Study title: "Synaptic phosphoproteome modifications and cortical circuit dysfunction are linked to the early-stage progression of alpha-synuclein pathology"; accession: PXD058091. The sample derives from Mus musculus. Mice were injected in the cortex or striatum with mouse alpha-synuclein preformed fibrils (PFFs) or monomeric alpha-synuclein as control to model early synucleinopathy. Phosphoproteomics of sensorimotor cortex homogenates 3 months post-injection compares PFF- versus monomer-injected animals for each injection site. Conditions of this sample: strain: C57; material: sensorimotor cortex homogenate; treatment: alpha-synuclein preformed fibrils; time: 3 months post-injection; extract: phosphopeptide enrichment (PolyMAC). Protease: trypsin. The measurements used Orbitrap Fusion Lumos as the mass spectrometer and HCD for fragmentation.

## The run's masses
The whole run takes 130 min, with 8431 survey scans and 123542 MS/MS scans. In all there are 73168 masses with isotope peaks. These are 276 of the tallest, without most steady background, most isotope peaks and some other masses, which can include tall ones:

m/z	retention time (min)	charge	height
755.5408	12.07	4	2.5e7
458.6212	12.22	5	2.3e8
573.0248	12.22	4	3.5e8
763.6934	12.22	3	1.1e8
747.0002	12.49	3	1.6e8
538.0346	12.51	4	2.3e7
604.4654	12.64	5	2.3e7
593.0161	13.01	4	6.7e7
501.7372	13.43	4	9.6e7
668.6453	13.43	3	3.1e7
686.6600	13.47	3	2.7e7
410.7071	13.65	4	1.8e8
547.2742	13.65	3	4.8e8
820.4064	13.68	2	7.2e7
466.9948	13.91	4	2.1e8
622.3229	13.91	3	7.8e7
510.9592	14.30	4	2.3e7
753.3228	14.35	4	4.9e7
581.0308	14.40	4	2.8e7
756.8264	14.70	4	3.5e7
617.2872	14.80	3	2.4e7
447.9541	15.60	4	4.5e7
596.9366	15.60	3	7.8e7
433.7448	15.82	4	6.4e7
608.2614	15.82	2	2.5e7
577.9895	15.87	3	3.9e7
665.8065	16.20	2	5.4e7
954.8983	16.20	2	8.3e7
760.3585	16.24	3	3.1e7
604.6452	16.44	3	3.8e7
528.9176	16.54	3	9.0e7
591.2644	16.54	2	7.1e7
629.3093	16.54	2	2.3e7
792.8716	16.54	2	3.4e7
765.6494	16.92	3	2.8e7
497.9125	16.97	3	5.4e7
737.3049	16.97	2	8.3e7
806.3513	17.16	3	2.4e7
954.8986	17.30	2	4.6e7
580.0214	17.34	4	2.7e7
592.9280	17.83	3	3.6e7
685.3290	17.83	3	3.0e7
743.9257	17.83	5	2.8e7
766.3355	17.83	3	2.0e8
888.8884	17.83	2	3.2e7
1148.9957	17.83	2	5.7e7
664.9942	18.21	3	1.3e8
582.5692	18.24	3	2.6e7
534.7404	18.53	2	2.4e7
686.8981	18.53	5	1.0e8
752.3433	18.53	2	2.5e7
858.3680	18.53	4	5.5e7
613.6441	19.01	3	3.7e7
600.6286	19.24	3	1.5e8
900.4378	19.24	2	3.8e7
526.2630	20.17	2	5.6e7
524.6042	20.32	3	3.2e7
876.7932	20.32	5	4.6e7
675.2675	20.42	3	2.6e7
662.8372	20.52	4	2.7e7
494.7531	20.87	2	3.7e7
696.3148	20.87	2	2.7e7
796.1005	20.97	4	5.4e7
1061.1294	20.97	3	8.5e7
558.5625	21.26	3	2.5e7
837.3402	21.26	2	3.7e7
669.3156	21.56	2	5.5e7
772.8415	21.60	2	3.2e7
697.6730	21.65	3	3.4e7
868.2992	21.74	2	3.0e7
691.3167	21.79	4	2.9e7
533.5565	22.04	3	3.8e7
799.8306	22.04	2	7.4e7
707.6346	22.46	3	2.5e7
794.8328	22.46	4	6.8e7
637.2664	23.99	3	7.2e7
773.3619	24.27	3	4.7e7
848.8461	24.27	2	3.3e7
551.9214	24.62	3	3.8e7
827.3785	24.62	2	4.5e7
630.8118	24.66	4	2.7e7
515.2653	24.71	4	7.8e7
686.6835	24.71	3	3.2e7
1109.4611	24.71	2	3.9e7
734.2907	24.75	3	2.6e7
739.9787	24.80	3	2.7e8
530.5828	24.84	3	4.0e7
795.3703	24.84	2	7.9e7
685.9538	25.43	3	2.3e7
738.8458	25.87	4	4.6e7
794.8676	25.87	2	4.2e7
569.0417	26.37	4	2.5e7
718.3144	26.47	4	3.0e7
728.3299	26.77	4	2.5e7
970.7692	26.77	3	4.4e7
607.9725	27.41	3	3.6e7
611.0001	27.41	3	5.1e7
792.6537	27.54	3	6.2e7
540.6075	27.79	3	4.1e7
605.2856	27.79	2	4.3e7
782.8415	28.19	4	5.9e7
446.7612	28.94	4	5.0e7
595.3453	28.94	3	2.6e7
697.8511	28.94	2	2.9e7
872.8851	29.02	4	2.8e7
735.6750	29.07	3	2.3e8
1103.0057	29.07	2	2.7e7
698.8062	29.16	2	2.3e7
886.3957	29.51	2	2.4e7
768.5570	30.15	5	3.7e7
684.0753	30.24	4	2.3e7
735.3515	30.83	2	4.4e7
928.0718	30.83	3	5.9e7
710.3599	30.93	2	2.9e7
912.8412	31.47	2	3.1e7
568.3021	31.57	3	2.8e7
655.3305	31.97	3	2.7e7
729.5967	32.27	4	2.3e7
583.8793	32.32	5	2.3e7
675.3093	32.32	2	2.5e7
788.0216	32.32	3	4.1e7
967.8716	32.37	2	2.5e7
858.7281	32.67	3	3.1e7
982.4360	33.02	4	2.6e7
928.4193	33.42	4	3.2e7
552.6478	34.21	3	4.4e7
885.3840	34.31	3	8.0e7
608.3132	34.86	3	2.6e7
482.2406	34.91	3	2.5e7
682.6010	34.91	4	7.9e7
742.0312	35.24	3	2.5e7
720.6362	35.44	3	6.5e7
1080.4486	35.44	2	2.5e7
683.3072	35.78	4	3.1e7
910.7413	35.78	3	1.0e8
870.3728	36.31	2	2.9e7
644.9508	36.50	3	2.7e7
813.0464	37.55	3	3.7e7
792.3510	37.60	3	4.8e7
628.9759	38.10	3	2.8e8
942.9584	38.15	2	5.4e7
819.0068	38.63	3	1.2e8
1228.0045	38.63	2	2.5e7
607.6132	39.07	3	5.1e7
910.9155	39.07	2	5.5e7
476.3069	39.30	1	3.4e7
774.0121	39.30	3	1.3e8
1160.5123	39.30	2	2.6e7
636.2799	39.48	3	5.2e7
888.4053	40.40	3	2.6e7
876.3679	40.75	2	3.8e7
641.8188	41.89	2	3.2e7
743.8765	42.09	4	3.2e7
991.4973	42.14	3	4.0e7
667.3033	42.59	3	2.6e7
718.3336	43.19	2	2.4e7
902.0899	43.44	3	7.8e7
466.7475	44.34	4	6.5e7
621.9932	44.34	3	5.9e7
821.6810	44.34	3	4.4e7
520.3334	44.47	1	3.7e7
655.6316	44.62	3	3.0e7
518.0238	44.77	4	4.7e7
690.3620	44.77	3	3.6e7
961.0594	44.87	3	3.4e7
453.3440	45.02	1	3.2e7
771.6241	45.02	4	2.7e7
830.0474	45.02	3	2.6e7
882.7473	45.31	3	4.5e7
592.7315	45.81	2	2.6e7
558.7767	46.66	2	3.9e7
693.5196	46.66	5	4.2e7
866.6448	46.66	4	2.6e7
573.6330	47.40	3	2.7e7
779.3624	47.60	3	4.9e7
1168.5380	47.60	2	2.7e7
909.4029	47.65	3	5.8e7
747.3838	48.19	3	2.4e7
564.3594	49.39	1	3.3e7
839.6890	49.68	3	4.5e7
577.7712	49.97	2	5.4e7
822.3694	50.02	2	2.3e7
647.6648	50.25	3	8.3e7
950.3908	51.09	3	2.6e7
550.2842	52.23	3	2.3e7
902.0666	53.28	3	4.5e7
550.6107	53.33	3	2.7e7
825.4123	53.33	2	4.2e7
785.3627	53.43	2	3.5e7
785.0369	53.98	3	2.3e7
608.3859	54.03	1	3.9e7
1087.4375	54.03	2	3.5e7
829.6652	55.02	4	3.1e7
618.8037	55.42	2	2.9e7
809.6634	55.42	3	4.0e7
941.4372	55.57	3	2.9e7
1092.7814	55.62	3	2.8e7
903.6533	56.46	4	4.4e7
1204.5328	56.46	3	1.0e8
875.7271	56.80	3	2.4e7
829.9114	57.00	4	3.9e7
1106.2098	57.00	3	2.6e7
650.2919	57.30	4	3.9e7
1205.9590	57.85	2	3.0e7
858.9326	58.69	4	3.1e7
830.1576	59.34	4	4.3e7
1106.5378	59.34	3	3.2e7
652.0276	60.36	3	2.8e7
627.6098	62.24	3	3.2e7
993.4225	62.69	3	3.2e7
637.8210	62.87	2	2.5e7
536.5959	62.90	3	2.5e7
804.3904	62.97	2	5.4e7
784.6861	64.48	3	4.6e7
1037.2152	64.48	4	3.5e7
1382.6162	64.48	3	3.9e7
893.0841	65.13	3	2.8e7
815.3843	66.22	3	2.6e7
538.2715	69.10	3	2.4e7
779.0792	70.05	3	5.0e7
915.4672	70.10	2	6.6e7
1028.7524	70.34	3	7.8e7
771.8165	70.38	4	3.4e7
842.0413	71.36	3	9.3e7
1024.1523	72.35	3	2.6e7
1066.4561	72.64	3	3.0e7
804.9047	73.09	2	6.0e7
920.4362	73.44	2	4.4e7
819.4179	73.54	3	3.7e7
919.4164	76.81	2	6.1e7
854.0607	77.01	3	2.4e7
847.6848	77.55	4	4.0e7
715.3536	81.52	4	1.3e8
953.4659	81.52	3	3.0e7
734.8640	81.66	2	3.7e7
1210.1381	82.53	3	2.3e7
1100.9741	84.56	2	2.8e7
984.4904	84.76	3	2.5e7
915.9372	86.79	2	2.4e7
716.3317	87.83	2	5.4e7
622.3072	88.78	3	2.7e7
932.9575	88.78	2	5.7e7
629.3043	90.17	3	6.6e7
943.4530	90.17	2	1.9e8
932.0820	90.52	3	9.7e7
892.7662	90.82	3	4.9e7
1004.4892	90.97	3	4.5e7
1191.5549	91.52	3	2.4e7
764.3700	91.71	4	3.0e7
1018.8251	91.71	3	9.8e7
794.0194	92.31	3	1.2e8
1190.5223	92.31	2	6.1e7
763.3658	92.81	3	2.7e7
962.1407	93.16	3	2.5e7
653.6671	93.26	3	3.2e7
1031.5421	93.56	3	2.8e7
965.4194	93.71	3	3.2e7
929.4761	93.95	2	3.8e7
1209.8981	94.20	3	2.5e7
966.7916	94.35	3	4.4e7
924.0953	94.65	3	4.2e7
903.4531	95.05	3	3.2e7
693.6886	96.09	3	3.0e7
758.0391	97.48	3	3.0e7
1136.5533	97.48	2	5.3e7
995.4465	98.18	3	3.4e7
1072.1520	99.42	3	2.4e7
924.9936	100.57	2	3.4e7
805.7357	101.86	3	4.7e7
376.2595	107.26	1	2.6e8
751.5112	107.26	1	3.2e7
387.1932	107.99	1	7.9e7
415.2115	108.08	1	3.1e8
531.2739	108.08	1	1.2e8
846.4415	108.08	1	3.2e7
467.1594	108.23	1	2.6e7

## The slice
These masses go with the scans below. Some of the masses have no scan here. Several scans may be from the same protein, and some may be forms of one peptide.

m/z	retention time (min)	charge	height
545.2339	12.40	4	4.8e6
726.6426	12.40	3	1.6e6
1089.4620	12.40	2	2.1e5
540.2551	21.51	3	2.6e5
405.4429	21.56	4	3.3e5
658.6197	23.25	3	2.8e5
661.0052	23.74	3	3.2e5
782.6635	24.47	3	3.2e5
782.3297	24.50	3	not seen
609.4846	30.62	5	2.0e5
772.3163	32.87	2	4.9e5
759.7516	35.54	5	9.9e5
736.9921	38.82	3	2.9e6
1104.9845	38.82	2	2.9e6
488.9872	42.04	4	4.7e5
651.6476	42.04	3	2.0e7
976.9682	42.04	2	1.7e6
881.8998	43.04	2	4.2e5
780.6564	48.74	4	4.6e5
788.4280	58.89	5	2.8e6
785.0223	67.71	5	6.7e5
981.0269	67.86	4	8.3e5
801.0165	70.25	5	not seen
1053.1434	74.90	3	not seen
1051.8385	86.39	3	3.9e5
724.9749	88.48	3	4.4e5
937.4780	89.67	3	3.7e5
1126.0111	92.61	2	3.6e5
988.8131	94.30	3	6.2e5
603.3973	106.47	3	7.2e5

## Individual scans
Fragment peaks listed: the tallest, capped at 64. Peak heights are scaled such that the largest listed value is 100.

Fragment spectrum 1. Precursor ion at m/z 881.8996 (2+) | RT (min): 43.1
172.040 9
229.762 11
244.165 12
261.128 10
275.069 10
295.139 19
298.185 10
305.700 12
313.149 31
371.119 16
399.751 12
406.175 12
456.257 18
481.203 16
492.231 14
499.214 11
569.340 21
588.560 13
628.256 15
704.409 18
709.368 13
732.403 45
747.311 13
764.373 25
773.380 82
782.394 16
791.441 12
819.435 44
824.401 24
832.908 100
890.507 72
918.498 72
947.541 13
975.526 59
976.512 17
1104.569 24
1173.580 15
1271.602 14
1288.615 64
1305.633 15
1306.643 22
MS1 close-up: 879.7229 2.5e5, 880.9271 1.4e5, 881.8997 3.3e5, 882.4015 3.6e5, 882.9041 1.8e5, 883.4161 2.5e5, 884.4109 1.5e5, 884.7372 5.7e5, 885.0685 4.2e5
Match: RLGELYSVGES(ph)DKET
Match confidence: almost certain, 99%
Protein: Cadherin-8 (Cdh8, P97291)
Ions assigned:
b_4+	456.257
y_4+	492.231
b_5+	569.340
a_6+	704.409
b_6+	732.403
y_13++	747.311
b_14-H3PO4++	773.380
a_7+	791.441
b_7+	819.435
precursor-H3PO4++	832.908
a_8+	890.507
b_8+	918.498
b_9+	975.526
b_10+	1104.569
b_11-H3PO4+	1173.580
b_12-H3PO4+	1288.615

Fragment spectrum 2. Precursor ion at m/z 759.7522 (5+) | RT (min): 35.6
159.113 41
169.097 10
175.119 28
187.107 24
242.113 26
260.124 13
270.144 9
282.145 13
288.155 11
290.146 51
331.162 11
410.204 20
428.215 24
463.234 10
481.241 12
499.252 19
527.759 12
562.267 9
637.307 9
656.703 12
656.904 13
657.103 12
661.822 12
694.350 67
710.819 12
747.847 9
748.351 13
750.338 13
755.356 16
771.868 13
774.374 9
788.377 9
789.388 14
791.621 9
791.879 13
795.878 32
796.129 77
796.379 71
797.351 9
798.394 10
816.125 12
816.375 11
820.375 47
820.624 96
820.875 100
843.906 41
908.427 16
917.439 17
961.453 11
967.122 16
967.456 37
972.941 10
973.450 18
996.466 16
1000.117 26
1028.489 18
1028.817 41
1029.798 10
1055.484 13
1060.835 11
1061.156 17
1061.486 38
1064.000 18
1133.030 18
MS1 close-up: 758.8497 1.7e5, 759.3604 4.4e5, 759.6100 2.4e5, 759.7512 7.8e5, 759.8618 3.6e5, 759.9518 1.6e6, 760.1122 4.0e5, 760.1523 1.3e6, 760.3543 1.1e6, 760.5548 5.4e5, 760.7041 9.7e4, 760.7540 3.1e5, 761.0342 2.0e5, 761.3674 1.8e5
Match: SVTSAAPPSPAT(ph)THQHSLEEPSN(deam)GIRESAPSGKDDR
Match confidence: highly likely, 90%
Protein: A-kinase anchor protein 5 (Akap5, D3YVF0)
Ions assigned:
a_2+	159.113
b_2-H2O+	169.097
y_1+	175.119
b_2+	187.107
internal PSG	242.113
internal TSA	260.124
b_3-H2O+	270.144
internal PPS	282.145
b_3+	288.155
y_2+	290.146
internal TSAA	331.162
b_5-H2O+	428.215
y_13+++	463.234
b_6-H2O+	499.252
y_13++	694.350
y_7+	774.374
b_9+	798.394
y_16++	843.906
y_17++	908.427
y_18++	972.941
y_18++ iso1	973.450
y_10+	1061.486
y_20-H2O++	1064.000
y_21-NH3++	1133.030

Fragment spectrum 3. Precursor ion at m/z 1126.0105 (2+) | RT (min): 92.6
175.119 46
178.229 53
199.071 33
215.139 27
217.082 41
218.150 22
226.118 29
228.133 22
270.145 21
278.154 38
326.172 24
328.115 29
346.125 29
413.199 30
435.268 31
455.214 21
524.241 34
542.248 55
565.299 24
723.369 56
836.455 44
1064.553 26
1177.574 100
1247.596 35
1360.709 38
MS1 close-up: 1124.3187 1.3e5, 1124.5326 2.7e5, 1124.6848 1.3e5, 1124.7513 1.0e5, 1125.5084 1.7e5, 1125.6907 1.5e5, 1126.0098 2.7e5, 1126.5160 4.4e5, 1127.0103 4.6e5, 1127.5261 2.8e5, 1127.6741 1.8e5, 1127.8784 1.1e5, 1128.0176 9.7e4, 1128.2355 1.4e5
Match: ESELTFSLS(ph)PDELGTSSIMK
Match confidence: about even, 55%
Alternative assignments: ESELTFS(ph)LSPDELGTSSIMK (less likely, 25%); ESELT(ph)FSLSPDELGTSSIMK (less likely, 5%)
Localization is not certain.
Protein: Vacuolar protein sorting 13D (Vps13d, B1ART2)
Ions assigned for the leading candidate:
b_2-H2O+	199.071
internal LT	215.139
b_2+	217.082
y_2+	278.154
b_3-H2O+	328.115
b_3+	346.125
internal PDEL	455.214
b_5-H2O+	542.248
y_5+	565.299
y_7+	723.369
y_8+	836.455
y_11+	1177.574

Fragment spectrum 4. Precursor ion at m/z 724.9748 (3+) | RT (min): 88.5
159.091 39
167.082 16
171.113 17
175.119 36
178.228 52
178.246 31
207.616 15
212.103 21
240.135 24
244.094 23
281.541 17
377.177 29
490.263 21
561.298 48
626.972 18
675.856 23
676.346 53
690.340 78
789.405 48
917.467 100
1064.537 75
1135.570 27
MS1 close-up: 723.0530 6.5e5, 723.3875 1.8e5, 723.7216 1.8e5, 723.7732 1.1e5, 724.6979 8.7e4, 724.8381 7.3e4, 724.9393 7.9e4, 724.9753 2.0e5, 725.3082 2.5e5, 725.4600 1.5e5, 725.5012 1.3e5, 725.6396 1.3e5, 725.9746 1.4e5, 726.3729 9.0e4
Match: DQGSC(cam)GSC(cam)WAFGAVEAISDR
Match confidence: almost certain, 99%
Protein: Cathepsin B (Ctsb, P10605)
Ions assigned:
immonium W	159.091
internal AV	171.113
y_1+	175.119
b_2+	244.094
y_3+	377.177
y_4+	490.263
y_5+	561.298
y_6+	690.340
y_7+	789.405
y_9+	917.467
y_10+	1064.537
y_11+	1135.570

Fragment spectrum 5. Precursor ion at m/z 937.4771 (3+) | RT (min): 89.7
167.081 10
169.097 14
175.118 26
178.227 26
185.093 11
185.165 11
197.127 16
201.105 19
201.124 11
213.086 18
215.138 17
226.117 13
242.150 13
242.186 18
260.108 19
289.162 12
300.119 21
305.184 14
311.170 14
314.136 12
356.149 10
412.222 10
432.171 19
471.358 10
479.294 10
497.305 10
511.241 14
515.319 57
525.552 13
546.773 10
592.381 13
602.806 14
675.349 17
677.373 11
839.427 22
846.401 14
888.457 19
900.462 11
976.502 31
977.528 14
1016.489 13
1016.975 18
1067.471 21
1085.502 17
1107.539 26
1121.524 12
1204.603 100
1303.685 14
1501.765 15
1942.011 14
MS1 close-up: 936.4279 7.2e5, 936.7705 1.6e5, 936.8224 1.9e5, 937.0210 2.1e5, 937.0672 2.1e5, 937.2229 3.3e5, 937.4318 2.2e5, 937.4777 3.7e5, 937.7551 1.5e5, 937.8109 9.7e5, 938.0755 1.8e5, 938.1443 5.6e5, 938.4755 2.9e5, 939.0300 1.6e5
Match: IKS(ph)PAISTENISSVVPMSTLC(cam)PLGTK
Match confidence: highly likely, 85%
Protein: RAS guanyl-releasing protein 1 (Rasgrp1, Q9Z1S3)
Ions assigned:
y_4-NH3++	201.124
b_2+	242.186
y_3+	305.184
internal STEN	432.171
b_5-H3PO4+	479.294
y_5-H2O+	497.305
y_5+	515.319
b_6-H3PO4+	592.381
y_11++	602.806
y_6+	675.349
y_9+	976.502
b_10+	1121.524
y_11+	1204.603
y_12+	1303.685

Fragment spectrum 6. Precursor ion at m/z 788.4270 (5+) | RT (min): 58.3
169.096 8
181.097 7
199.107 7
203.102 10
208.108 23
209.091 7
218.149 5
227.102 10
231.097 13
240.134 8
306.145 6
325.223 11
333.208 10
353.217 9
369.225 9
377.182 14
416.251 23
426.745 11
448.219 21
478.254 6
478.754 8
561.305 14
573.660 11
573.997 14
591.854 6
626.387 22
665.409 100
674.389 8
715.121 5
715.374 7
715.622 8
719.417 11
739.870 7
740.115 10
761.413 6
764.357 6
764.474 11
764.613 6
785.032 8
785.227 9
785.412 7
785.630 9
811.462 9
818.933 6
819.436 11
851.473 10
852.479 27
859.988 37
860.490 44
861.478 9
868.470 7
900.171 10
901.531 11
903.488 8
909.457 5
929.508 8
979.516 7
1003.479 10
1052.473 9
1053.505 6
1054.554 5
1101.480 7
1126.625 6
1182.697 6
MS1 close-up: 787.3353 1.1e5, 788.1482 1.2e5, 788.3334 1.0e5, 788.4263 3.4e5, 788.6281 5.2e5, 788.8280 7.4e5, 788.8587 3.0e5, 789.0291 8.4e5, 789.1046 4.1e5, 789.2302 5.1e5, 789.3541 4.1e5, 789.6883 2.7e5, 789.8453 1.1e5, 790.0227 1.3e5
Match: QPPAALIKPASS(ph)PPSQSASPVKPPSPGTPALHVPAKPPR
Match confidence: less likely, 30%
Alternative assignments: QPPAALIKPASSPPSQSAS(ph)PVKPPSPGTPALHVPAKPPR (less likely, 15%); QPPAALIKPAS(ph)SPPSQSASPVKPPSPGTPALHVPAKPPR (less likely, 5%)
Localization is not certain.
Protein: Caskin-1 (Caskin1, Q6P9K8), if the peptide is right
Ions assigned for the leading candidate:
internal PA	169.096
internal TP-H2O	181.097
internal TP	199.107
b_2-H2O+	208.108
b_2-NH3+	209.091
internal PAA	240.134
b_3-NH3+	306.145
internal PVK	325.223
y_6++	333.208
internal PAAL	353.217
y_3+	369.225
b_4-NH3+	377.182
b_5-NH3+	448.219
b_6-NH3+	561.305
y_17+++	573.660
y_17+++ iso1	573.997
y_11++	591.854
y_6+	665.409
b_7-NH3+	674.389
y_14++	719.417
y_7+	764.474
precursor-NH3^5	785.032
precursor-NH3^5 iso1	785.227
y_16++	811.462
y_17-NH3++	851.473
y_17++	859.988
y_17++ iso1	860.490
y_8+	901.531
y_11+	1182.697

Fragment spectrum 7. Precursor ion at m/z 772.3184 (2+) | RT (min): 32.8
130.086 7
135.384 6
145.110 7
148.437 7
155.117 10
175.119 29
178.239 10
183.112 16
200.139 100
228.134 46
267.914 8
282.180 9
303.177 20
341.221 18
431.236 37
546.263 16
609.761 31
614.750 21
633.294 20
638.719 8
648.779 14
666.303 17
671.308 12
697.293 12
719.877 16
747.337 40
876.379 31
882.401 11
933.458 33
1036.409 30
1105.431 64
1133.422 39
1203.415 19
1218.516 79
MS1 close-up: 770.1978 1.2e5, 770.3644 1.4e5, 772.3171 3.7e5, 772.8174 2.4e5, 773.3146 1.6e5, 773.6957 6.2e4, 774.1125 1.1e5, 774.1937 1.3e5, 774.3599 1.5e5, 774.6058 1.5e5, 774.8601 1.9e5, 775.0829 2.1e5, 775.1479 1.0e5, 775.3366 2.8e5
Match: NLLS(ph)C(cam)ENSDQGAR
Match confidence: almost certain, 99%
Protein: Glutamate decarboxylase 1 (Gad1, P48318)
Ions assigned:
y_1+	175.119
a_2+	200.139
b_2+	228.134
y_3+	303.177
b_3+	341.221
y_4+	431.236
y_5+	546.263
y_11-H3PO4++	609.761
y_6+	633.294
y_12-H3PO4++	666.303
y_7+	747.337
y_8+	876.379
y_9+	1036.409
y_10-H3PO4+	1105.431
y_10+	1203.415
y_11-H3PO4+	1218.516

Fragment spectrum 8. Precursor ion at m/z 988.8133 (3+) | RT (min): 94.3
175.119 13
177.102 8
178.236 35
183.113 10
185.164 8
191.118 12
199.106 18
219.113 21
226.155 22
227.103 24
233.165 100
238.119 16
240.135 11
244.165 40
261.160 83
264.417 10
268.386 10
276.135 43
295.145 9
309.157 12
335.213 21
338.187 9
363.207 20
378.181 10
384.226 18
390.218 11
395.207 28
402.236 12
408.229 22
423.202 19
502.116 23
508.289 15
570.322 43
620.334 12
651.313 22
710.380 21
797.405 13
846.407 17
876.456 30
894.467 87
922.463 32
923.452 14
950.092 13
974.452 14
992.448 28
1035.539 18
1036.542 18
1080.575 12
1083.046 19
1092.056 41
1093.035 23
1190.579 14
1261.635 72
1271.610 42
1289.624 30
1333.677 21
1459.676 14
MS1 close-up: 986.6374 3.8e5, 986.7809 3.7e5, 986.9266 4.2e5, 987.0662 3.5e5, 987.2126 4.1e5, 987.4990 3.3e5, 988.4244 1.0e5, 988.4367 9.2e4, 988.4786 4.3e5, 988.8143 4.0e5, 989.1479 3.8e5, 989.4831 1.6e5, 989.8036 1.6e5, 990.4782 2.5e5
Match: FLFAGFPGTFSLQDKESVPSAS(ph)PAGTPK isolated at M+1
Match confidence: highly likely, 85%
Alternative assignments: FLFAGFPGTFSLQDKESVPS(ph)ASPAGTPK isolated at M+1 (less likely, 5%)
Localization is not certain.
Protein: Vacuolar protein sorting 13D (Vps13d, B1ART2)
Ions assigned for the leading candidate:
y_2-H2O+	226.155
a_2+	233.165
y_2+	244.165
b_2+	261.160
internal FAG	276.135
y_4-H2O+	384.226
b_3-H2O+	390.218
y_4+	402.236
b_3+	408.229
internal FAGF	423.202
y_6+	570.322
y_8-H3PO4+	710.380
y_9-H3PO4+	797.405
y_10-H3PO4+	894.467
y_10+	992.448
y_12-H3PO4+	1080.575
y_22-H3PO4++	1092.056

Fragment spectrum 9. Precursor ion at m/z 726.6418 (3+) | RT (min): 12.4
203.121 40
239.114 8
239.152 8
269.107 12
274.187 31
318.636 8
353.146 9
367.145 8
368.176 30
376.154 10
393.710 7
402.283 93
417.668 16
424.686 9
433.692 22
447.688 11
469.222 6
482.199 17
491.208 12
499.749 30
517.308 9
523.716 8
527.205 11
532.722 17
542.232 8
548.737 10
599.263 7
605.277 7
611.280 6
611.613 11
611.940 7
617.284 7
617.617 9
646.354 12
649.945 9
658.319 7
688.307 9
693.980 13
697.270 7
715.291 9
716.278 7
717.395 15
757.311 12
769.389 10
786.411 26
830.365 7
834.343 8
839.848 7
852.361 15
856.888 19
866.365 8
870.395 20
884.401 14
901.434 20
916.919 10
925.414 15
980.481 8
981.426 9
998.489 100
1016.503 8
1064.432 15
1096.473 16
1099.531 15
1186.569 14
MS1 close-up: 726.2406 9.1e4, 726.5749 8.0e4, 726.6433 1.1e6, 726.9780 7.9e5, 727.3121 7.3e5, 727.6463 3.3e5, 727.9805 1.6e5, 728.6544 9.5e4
Match: VMHTQC(cam)HSTPDS(ph)AEDVRK
Match confidence: almost certain, 99%
Protein: Alpha-2-HS-glycoprotein (Ahsg, P29699)
Ions assigned:
a_2+	203.121
internal HT	239.114
internal MH	269.107
b_3+	368.176
y_7-H3PO4++	393.710
y_3+	402.283
y_7-H2O++	433.692
b_7++	447.688
b_4+	469.222
b_8-H2O++	482.199
b_8++	491.208
y_9-H3PO4++	499.749
y_4+	517.308
internal HTQC(cam)	527.205
b_9-H2O++	532.722
y_9++	548.737
y_10++	599.263
y_5+	646.354
y_16+++	649.945
precursor-H3PO4+++	693.980
y_6+	717.395
b_6+	757.311
y_7-H3PO4+	786.411
b_15-H3PO4++	839.848
y_15-H3PO4++	856.888
y_7-H2O+	866.365
y_7+	884.401
y_8-H3PO4+	901.434
y_16-H3PO4++	925.414
y_9-H3PO4+	998.489
b_9-H2O+	1064.432
y_9+	1096.473
y_10-H3PO4+	1099.531
y_11-H3PO4+	1186.569

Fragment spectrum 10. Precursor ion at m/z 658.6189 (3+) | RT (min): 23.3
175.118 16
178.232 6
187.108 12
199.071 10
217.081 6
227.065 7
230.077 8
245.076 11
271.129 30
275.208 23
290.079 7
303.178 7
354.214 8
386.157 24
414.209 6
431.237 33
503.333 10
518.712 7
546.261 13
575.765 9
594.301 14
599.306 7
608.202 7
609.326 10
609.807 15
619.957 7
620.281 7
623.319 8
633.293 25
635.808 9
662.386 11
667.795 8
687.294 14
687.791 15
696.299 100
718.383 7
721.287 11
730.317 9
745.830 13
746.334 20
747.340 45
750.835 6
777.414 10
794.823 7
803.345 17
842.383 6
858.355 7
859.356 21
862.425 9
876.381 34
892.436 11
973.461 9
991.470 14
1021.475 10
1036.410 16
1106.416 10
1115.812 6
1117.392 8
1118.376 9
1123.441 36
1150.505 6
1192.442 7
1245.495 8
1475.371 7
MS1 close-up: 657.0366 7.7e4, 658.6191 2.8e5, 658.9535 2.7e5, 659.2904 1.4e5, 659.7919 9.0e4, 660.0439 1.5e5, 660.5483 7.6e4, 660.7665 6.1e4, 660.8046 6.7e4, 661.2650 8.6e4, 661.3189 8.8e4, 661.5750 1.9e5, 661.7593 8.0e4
Relative to scan 7, this peptide measures about 430.21 Da heavier. Recurring here: scan 7's y_1+, y_3+, y_4+, y_5+, y_6+, y_7+, y_8+ and y_9+.
Match: QSS(ph)KNLLSC(cam)ENSDQGAR
Match confidence: highly likely, 85%
Alternative assignments: QS(ph)SKNLLSC(cam)ENSDQGAR (less likely, 15%)
Localization is not certain.
Protein: Glutamate decarboxylase 1 (Gad1, P48318)
Ions assigned for the leading candidate:
y_1+	175.118
b_2-NH3+	199.071
y_3+	303.178
y_4-NH3+	414.209
y_4+	431.237
y_9++	518.712
y_5+	546.261
b_5-NH3+	608.202
y_6+	633.293
b_6-NH3+	721.287
y_7-NH3+	730.317
y_7+	747.340
y_8-NH3+	859.356
y_8+	876.381
y_9+	1036.410
y_10-NH3+	1106.416
y_10+	1123.441

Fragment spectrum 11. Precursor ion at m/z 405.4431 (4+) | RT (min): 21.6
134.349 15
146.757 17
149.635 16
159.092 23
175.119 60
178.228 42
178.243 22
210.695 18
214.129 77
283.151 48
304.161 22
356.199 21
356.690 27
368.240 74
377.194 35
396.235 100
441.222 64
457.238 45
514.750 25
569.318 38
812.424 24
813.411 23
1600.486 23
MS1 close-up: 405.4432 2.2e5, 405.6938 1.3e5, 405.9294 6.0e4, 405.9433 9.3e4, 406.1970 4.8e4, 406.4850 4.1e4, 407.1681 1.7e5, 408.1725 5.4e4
Match: RGS(ph)LPDTGWKHER
Match confidence: almost certain, 99%
Protein: Low-density lipoprotein receptor-related protein 4 (Lrp4, Q8VI56)
Ions assigned:
immonium W	159.092
y_1+	175.119
b_2+	214.129
b_3-H3PO4+	283.151
y_2+	304.161
b_4-H3PO4+	396.235
y_3+	441.222
y_7++	457.238
y_8++	514.750
y_4+	569.318
y_6+	812.424

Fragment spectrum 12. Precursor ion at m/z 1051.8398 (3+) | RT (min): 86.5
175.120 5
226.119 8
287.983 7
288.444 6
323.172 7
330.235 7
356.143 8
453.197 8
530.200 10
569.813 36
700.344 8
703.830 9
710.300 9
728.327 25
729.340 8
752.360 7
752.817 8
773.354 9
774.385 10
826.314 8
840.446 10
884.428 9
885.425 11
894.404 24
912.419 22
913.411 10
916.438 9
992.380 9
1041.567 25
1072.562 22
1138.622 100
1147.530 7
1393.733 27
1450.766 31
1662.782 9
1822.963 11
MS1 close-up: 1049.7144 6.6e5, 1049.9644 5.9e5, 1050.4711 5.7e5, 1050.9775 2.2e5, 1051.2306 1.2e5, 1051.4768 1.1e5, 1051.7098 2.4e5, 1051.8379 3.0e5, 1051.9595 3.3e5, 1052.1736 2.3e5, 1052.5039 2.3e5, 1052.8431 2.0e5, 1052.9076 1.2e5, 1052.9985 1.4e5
Match: AGS(ph)RTGSEPSPPQGGGSLGPSAPPEEIWVLR
Match confidence: less likely, 25%
Alternative assignments: AGSRTGS(ph)EPSPPQGGGSLGPSAPPEEIWVLR (less likely, 20%); AGSRT(ph)GSEPSPPQGGGSLGPSAPPEEIWVLR (less likely, 15%)
Localization is not certain.
Protein: Caskin-1 (Caskin1, Q6P9K8), if the peptide is right
Ions assigned for the leading candidate:
y_1+	175.120
internal PQ	226.119
internal PPQ	323.172
internal PEE	356.143
internal PPEE	453.197
y_9++	569.813
b_8-H3PO4+	728.327
internal PPEEIW	752.360
b_8+	826.314
b_10-H3PO4+	912.419
b_10-H2O+	992.380
y_8+	1041.567
y_21++	1072.562
y_9+	1138.622
y_12+	1393.733
y_13+	1450.766
b_19-H3PO4+	1662.782

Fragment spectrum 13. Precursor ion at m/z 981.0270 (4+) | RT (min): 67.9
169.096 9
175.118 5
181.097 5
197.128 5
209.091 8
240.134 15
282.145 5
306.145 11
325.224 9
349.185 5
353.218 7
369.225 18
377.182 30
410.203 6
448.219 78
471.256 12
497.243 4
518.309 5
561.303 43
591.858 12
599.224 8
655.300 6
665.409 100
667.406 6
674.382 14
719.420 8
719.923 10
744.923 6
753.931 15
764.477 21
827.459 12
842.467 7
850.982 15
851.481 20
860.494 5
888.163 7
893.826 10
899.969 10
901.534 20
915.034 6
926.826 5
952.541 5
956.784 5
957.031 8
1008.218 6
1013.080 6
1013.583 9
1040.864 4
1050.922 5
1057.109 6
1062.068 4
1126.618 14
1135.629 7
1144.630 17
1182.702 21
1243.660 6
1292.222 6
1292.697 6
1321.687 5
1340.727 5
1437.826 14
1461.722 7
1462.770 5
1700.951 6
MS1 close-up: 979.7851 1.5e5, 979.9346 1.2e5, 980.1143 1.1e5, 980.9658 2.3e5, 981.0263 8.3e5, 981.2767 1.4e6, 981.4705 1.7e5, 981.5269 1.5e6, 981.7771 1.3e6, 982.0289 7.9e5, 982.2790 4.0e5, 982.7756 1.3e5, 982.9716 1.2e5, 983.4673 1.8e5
Match: (pyro)-QPPAALIKPASSPPSQSASPVKPPS(ph)PGTPALHVPAKPPR
Match confidence: almost certain, 99%
Protein: Caskin-1 (Caskin1, Q6P9K8)
Ions assigned:
internal PA	169.096
y_1+	175.118
a_2+	181.097
internal PV	197.128
b_2+	209.091
internal PAA	240.134
internal SPP	282.145
b_3+	306.145
internal PVK	325.224
a_4+	349.185
internal PAAL	353.218
y_3+	369.225
b_4+	377.182
internal PPSQ	410.203
b_5+	448.219
internal PALHV	518.309
b_6+	561.303
y_11++	591.858
y_6+	665.409
b_7+	674.382
y_14++	719.420
y_14++ iso1	719.923
y_15-H3PO4++	753.931
y_7+	764.477
y_17-H3PO4++	850.982
y_17-H3PO4++ iso1	851.481
b_19++	899.969
y_8+	901.534
y_18-H3PO4++	915.034
y_20-H3PO4++	1013.080
y_20-H3PO4++ iso1	1013.583
b_22++	1062.068
b_12-H2O+	1126.618
y_23-H3PO4++	1135.629
b_12+	1144.630
y_11+	1182.702
y_14+	1437.826
y_17-H3PO4+	1700.951

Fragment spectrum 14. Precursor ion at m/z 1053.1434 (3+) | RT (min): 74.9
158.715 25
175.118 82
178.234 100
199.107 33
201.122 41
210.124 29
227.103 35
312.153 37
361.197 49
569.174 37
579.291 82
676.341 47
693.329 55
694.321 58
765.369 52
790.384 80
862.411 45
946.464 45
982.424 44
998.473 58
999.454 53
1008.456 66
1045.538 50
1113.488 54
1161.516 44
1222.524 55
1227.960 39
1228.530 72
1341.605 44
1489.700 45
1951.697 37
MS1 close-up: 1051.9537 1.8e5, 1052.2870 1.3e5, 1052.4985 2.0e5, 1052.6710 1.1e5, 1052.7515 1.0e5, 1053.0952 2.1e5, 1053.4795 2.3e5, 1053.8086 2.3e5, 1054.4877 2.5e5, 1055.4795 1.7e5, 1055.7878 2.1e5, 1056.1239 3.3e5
Match: AALSHSGS(ph)PGVVPEGNGAFLDDAHNVSEWR isolated at M+1
Match confidence: about even, 45%
Alternative assignments: AALSHS(ph)GSPGVVPEGNGAFLDDAHNVSEWR isolated at M+1 (less likely, 15%); AALS(ph)HSGSPGVVPEGNGAFLDDAHNVSEWR isolated at M+1 (less likely, 15%); AALS(ph)HSGSPGVVPEGN(deam)GAFLDDAHNVSEWR (less likely, 10%)
Protein: Vacuolar protein sorting 13D (Vps13d, B1ART2)
Ions assigned for the leading candidate:
y_1+	175.118
y_2+	361.197
y_5+	676.341
b_8-H3PO4+	693.329
y_6+	790.384
b_11-H3PO4+	946.464
y_8+	998.473
b_12-H3PO4+	1045.538
y_9+	1113.488
y_10+	1228.530
y_11+	1341.605

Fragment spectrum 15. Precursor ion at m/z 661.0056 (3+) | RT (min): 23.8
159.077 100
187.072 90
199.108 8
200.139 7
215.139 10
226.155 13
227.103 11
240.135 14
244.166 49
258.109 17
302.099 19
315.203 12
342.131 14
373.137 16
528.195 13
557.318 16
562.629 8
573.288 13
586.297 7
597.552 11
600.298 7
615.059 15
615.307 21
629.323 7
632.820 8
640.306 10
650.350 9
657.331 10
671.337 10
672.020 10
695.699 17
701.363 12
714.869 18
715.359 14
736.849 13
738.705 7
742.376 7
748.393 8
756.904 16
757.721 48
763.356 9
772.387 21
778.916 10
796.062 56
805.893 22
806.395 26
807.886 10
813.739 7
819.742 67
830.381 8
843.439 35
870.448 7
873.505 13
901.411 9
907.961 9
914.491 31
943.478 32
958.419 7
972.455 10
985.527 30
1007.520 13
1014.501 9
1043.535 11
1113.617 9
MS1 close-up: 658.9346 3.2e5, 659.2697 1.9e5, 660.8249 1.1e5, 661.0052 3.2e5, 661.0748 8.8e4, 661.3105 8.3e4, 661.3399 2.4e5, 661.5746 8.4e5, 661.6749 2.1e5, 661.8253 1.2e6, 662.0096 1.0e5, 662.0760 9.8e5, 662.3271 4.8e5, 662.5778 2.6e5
Match: LEKPETRSS(ph)PITVQTSK
Match confidence: about even, 50%
Alternative assignments: LEKPETRS(ph)SPITVQTSK (less likely, 5%)
Localization is not certain.
Protein: Integrator complex subunit 12 (Ints12, Q9D168), if the peptide is right
Ions assigned for the leading candidate:
a_2+	215.139
y_14-H3PO4++	756.904
y_14++	805.893
y_14++ iso1	806.395
y_8+	873.505

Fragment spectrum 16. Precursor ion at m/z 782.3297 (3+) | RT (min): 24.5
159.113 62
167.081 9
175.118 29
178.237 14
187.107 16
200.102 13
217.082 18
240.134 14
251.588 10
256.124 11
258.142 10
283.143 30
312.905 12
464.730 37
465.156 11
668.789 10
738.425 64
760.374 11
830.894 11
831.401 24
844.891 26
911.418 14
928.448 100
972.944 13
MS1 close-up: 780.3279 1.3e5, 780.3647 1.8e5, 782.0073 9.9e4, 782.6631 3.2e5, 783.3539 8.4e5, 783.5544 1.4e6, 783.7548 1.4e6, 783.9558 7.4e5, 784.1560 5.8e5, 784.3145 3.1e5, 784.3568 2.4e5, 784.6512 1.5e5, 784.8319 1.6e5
Match: SVSESS(ph)PGDS(ph)PVKPPEGSSGAAR
Match confidence: less likely, 35%
Alternative assignments: SVS(ph)ESSPGDS(ph)PVKPPEGSSGAAR (less likely, 15%); SVSES(ph)SPGDS(ph)PVKPPEGSSGAAR (less likely, 10%)
Localization is not certain.
Protein: Caskin-1 (Caskin1, Q6P9K8), if the peptide is right
Ions assigned for the leading candidate:
a_2+	159.113
y_1+	175.118
b_2+	187.107
internal GAA	200.102
internal SE	217.082
y_10++	464.730
y_9+	831.401
y_17++	844.891
y_10-NH3+	911.418
y_10+	928.448

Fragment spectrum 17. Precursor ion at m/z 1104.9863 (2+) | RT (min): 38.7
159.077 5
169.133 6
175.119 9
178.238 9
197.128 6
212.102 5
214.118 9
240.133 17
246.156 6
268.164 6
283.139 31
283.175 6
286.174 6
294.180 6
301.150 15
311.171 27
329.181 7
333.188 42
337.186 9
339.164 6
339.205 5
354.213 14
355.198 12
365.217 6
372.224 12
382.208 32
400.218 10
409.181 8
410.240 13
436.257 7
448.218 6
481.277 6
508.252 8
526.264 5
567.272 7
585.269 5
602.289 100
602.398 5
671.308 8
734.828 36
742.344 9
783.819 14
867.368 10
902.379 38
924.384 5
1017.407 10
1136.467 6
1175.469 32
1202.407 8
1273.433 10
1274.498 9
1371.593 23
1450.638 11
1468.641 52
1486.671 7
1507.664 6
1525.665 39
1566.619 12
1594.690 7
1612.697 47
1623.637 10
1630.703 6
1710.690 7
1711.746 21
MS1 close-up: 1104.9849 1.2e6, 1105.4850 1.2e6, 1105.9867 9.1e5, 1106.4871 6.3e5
Match: AAASVVSGPPVASDC(cam)AS(ph)PGDSAR
Match confidence: almost certain, 99%
Protein: Caskin-1 (Caskin1, Q6P9K8)
Ions assigned:
internal AS	159.077
internal PV-CO	169.133
y_1+	175.119
internal PV	197.128
b_3+	214.118
y_2+	246.156
internal PVA	268.164
b_4-H2O+	283.139
internal SVV	286.174
internal PPV	294.180
b_4+	301.150
internal AASV	329.181
y_3+	333.188
internal SGPP	339.164
internal PVAS	355.198
internal PPVA	365.217
a_5+	372.224
b_5-H2O+	382.208
b_5+	400.218
y_4+	448.218
b_6-H2O+	481.277
internal PPVASD	567.272
y_6-NH3+	585.269
y_6+	602.289
y_7-H3PO4+	671.308
y_15-H3PO4++	734.828
y_8-H3PO4+	742.344
y_15++	783.819
y_9-H3PO4+	902.379
y_10-H3PO4+	1017.407
y_12-H3PO4+	1175.469
y_11+	1202.407
y_12+	1273.433
y_14-H3PO4+	1371.593
y_15-H3PO4+	1468.641
y_16-H3PO4+	1525.665
y_15+	1566.619
y_17-H3PO4+	1612.697
y_16+	1623.637
y_17+	1710.690
y_18-H3PO4+	1711.746

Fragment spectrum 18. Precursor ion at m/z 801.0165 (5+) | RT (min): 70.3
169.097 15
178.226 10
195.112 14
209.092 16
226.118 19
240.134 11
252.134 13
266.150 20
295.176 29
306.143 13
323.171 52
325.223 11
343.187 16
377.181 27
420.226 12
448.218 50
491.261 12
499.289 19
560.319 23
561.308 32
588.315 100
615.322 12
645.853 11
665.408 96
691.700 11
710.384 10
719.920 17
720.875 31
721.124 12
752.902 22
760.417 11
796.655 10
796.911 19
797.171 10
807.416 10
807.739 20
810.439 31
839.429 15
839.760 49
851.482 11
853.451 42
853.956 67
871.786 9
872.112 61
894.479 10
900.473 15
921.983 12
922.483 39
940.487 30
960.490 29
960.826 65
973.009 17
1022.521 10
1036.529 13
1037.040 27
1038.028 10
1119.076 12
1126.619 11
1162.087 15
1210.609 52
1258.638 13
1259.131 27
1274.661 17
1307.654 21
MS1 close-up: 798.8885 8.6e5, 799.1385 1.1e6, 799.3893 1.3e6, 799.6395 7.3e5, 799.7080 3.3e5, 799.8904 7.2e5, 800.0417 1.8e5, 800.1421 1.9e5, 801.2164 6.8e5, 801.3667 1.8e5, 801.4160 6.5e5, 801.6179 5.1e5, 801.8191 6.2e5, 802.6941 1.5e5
Match: (pyro)-QPPAALIKPASS(ph)PPSQSASPVKPPSPGT(ph)PALHVPAKPPR
Match confidence: less likely, 10%
Alternative assignments: (pyro)-QPPAALIKPASS(ph)PPSQSAS(ph)PVKPPSPGTPALHVPAKPPR (less likely, 10%); (pyro)-QPPAALIKPASS(ph)PPSQSASPVKPPS(ph)PGTPALHVPAKPPR (less likely, 5%)
Localization is not certain.
Protein: Caskin-1 (Caskin1, Q6P9K8), if the peptide is right
Ions assigned for the leading candidate:
b_2+	209.092
b_3+	306.143
b_4+	377.181
a_5+	420.226
b_5+	448.218
b_6+	561.308
y_6+	665.408
b_12-H3PO4+	1126.619

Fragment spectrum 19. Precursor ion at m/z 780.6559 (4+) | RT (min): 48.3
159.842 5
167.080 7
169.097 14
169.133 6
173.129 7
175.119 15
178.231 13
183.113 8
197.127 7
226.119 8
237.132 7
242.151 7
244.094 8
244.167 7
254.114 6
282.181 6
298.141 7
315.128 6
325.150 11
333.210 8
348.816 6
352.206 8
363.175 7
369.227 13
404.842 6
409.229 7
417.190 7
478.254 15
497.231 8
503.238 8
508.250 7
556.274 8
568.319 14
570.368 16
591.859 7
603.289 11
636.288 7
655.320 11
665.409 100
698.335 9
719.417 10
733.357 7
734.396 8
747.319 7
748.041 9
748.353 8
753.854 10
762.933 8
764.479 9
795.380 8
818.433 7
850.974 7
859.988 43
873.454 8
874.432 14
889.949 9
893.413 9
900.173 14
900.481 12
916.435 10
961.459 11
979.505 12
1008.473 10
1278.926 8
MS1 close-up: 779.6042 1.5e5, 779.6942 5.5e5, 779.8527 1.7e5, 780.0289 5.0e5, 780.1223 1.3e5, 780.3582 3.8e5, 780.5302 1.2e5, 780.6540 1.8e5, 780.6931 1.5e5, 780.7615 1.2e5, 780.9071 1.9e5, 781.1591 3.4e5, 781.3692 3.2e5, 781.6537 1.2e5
Match: PASS(ph)PPSQSASPVKPPSPGTPALHVPAKPPR
Match confidence: about even, 40%
Alternative assignments: PASSPPSQSAS(ph)PVKPPSPGTPALHVPAKPPR (less likely, 25%); PAS(ph)SPPSQSASPVKPPSPGTPALHVPAKPPR (less likely, 15%); PASSPPSQS(ph)ASPVKPPSPGTPALHVPAKPPR (less likely, 5%)
Localization is not certain.
Protein: Caskin-1 (Caskin1, Q6P9K8)
Ions assigned for the leading candidate:
b_2+	169.097
y_1+	175.119
internal PAL	282.181
b_4-H3PO4+	325.150
y_6++	333.210
y_3+	369.227
internal PPSQS	497.231
y_11++	591.859
y_6+	665.409
y_14++	719.417
y_15++	762.933
y_7+	764.479
y_17++	859.988

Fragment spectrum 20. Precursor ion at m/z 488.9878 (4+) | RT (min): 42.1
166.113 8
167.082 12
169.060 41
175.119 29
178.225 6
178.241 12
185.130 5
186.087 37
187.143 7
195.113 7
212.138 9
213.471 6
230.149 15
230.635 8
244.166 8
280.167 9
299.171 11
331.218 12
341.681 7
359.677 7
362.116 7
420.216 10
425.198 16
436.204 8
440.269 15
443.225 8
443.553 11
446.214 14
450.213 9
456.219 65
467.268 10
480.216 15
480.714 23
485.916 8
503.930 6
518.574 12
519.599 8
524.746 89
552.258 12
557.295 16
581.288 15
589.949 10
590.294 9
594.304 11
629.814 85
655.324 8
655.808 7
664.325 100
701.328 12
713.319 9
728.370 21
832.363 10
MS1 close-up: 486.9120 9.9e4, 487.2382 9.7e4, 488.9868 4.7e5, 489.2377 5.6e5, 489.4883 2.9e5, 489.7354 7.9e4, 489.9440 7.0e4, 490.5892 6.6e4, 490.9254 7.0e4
Match: GQLTKS(ph)PLAQMEEERR
Match confidence: almost certain, 99%
Protein: Septin-7 (Septin7, O55131)
Ions assigned:
y_2++	166.113
b_2-NH3+	169.060
y_1+	175.119
internal LA	185.130
b_2+	186.087
internal TK-H2O	212.138
internal TK	230.149
y_3++	230.635
b_3+	299.171
y_2+	331.218
y_5++	359.677
y_10+++	420.216
y_6++	425.198
y_7-H2O++	480.216
y_7-NH3++	480.714
y_12+++	518.574
y_8++	524.746
y_13+++	552.258
y_9++	581.288
y_14+++	589.949
y_10++	629.814
y_11-H3PO4++	664.325
y_5-NH3+	701.328
y_11++	713.319
y_12-H3PO4++	728.370
y_6-NH3+	832.363

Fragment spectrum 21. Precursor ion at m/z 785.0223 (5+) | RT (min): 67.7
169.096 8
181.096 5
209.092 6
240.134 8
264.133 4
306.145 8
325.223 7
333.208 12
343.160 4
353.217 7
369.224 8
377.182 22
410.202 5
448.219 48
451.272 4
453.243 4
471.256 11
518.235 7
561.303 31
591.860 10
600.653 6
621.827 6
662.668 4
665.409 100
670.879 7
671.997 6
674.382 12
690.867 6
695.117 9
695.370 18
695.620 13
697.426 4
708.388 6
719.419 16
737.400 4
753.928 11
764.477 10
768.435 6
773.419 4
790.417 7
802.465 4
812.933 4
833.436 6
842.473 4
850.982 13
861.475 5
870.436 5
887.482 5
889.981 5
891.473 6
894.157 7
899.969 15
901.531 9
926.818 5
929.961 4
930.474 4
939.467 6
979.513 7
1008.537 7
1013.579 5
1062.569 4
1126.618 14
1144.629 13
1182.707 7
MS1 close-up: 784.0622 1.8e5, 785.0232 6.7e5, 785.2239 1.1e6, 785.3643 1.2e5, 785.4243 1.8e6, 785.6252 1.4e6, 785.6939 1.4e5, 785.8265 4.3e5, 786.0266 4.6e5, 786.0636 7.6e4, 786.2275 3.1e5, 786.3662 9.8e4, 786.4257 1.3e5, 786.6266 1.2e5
Same neutral mass as scan 13, in a different charge state and at about the same time. Recurring here: scan 13's b_19++, y_3+, y_6+, y_7+, y_8+, y_11+, y_11++ and y_14++.
Match: (pyro)-QPPAALIKPASSPPSQSASPVKPPS(ph)PGTPALHVPAKPPR
Match confidence: highly likely, 90%
Protein: Caskin-1 (Caskin1, Q6P9K8)
Ions assigned:
internal PA	169.096
a_2+	181.096
b_2+	209.092
internal PAA	240.134
b_3+	306.145
internal PVK	325.223
y_6++	333.208
internal PASS	343.160
internal PAAL	353.217
y_3+	369.224
b_4+	377.182
internal PPSQ	410.202
b_5+	448.219
y_8++	451.272
b_6+	561.303
y_11++	591.860
y_6+	665.409
b_7+	674.382
b_22+++	708.388
y_14++	719.419
y_21+++	737.400
y_15-H3PO4++	753.928
y_7+	764.477
y_17-H3PO4++	850.982
b_19++	899.969
y_8+	901.531
b_12-H2O+	1126.618
b_12+	1144.629
y_11+	1182.707

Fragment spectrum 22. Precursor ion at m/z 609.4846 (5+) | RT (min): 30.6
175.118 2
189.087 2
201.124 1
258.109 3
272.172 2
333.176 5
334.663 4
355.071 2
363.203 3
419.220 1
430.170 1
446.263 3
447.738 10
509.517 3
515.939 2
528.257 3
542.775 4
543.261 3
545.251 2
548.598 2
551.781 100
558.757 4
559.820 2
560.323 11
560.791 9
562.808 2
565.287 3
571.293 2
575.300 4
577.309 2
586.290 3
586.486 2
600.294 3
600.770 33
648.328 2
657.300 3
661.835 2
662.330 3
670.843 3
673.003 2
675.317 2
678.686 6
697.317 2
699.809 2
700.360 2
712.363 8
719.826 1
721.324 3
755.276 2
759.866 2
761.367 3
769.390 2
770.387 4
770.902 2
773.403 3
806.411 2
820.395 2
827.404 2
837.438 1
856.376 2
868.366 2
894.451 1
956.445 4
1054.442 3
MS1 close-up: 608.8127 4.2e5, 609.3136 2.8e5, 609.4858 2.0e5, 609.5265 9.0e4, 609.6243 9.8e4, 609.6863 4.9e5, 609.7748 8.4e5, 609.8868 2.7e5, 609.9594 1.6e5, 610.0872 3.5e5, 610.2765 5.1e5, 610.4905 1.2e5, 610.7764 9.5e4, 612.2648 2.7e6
Match: KC(cam)SPGS(ph)PTDPNATLSKDEAAVHQDGKPR
Match confidence: about even, 40%
Alternative assignments: KC(cam)S(ph)PGSPTDPNATLSKDEAAVHQDGKPR (less likely, 35%); KC(cam)SPGSPT(ph)DPNATLSKDEAAVHQDGKPR (less likely, 5%); KC(cam)SPGSPTDPNAT(ph)LSKDEAAVHQDGKPR (less likely, 5%)
Localization is not certain.
Protein: Forkhead box protein J2 (Foxj2, Q9ES18)
Ions assigned for the leading candidate:
y_1+	175.118
y_2+	272.172
y_7++	419.220
y_12++	661.835
y_19+++	678.686
y_6+	700.360
y_14++	769.390
y_7-NH3+	820.395
y_7+	837.438
b_20++	1054.442

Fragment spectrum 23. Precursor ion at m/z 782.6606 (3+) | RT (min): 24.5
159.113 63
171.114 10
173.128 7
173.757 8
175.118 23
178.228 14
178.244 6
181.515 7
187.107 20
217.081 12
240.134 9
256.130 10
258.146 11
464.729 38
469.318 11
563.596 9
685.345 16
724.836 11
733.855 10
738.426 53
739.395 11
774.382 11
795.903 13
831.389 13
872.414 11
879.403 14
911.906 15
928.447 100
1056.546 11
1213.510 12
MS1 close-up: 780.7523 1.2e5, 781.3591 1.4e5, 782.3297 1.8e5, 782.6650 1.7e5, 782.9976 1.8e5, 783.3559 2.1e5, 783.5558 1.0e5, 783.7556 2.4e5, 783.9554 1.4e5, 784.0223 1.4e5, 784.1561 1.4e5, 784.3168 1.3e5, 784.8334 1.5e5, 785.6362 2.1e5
Match: SVSESS(ph)PGDS(ph)PVKPPEGSSGAAR isolated at M+1
Match confidence: more likely than not, 75%
Alternative assignments: SVS(ph)ESSPGDS(ph)PVKPPEGSSGAAR isolated at M+1 (less likely, 5%)
Localization is not certain.
Protein: Caskin-1 (Caskin1, Q6P9K8)
Ions assigned for the leading candidate:
a_2+	159.113
y_1+	175.118
b_2+	187.107
internal SE	217.081
b_3-H2O+	256.130
y_10++	464.729
y_17-H3PO4++	795.903
y_9+	831.389
y_18-H3PO4++	879.403
y_10+	928.447
y_11+	1056.546

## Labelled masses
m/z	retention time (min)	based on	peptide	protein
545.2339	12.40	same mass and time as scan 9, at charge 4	VMHTQC(cam)HSTPDS(ph)AEDVRK	Ahsg
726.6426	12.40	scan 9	VMHTQC(cam)HSTPDS(ph)AEDVRK	Ahsg
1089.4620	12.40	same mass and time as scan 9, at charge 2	VMHTQC(cam)HSTPDS(ph)AEDVRK	Ahsg
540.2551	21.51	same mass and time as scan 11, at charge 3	RGS(ph)LPDTGWKHER	Lrp4
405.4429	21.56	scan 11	RGS(ph)LPDTGWKHER	Lrp4
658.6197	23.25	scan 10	QSS(ph)KNLLSC(cam)ENSDQGAR (site uncertain)	Gad1
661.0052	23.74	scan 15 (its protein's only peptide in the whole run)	LEKPETRSS(ph)PITVQTSK (only a guess)	Ints12, if the peptide is right (rests on one peptide)
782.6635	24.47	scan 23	SVSESS(ph)PGDS(ph)PVKPPEGSSGAAR isolated at M+1 (site uncertain)	Caskin1
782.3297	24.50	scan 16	SVSESS(ph)PGDS(ph)PVKPPEGSSGAAR (only a guess)	Caskin1, if the peptide is right
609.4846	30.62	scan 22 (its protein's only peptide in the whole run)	KC(cam)SPGS(ph)PTDPNATLSKDEAAVHQDGKPR (site uncertain)	Foxj2 (rests on one peptide)
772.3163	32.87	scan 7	NLLS(ph)C(cam)ENSDQGAR	Gad1
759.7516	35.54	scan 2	SVTSAAPPSPAT(ph)THQHSLEEPSN(deam)GIRESAPSGKDDR	Akap5
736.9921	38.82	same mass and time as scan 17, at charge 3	AAASVVSGPPVASDC(cam)AS(ph)PGDSAR	Caskin1
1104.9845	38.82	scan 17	AAASVVSGPPVASDC(cam)AS(ph)PGDSAR	Caskin1
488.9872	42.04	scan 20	GQLTKS(ph)PLAQMEEERR	Septin7
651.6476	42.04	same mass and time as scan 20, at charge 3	GQLTKS(ph)PLAQMEEERR	Septin7
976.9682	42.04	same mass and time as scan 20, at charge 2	GQLTKS(ph)PLAQMEEERR	Septin7
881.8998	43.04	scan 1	RLGELYSVGES(ph)DKET	Cdh8
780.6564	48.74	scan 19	PASS(ph)PPSQSASPVKPPSPGTPALHVPAKPPR (site uncertain)	Caskin1
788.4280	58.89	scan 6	QPPAALIKPASS(ph)PPSQSASPVKPPSPGTPALHVPAKPPR (only a guess)	Caskin1, if the peptide is right
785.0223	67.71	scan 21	(pyro)-QPPAALIKPASSPPSQSASPVKPPS(ph)PGTPALHVPAKPPR	Caskin1
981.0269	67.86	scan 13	(pyro)-QPPAALIKPASSPPSQSASPVKPPS(ph)PGTPALHVPAKPPR	Caskin1
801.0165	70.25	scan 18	(pyro)-QPPAALIKPASS(ph)PPSQSASPVKPPSPGT(ph)PALHVPAKPPR (only a guess)	Caskin1, if the peptide is right
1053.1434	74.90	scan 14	AALSHSGS(ph)PGVVPEGNGAFLDDAHNVSEWR isolated at M+1 (modification uncertain)	Vps13d
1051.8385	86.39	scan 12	AGS(ph)RTGSEPSPPQGGGSLGPSAPPEEIWVLR (only a guess)	Caskin1, if the peptide is right
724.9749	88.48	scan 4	DQGSC(cam)GSC(cam)WAFGAVEAISDR	Ctsb
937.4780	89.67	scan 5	IKS(ph)PAISTENISSVVPMSTLC(cam)PLGTK	Rasgrp1
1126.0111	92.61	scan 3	ESELTFSLS(ph)PDELGTSSIMK (site uncertain)	Vps13d
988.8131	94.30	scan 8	FLFAGFPGTFSLQDKESVPSAS(ph)PAGTPK isolated at M+1 (site uncertain)	Vps13d
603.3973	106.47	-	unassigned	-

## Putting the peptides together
- Scans 3, 8 and 14: 3 peptides of Vacuolar protein sorting 13D (Vps13d, B1ART2). These scans cover residues 1506-1525, 2059-2086 and 2913-2942 of its 4390 residues.
- Scans 7 and 10: 2 peptides of Glutamate decarboxylase 1 (Gad1, P48318). These scans cover residues 70-86 of its 593 residues.
- Scans 13, 17, 19, 21 and 23: 4 peptides of Caskin-1 (Caskin1, Q6P9K8). These scans cover residues 423-445 and 1308-1369 of its 1431 residues. Scans 6, 12, 16 and 18 may belong here too.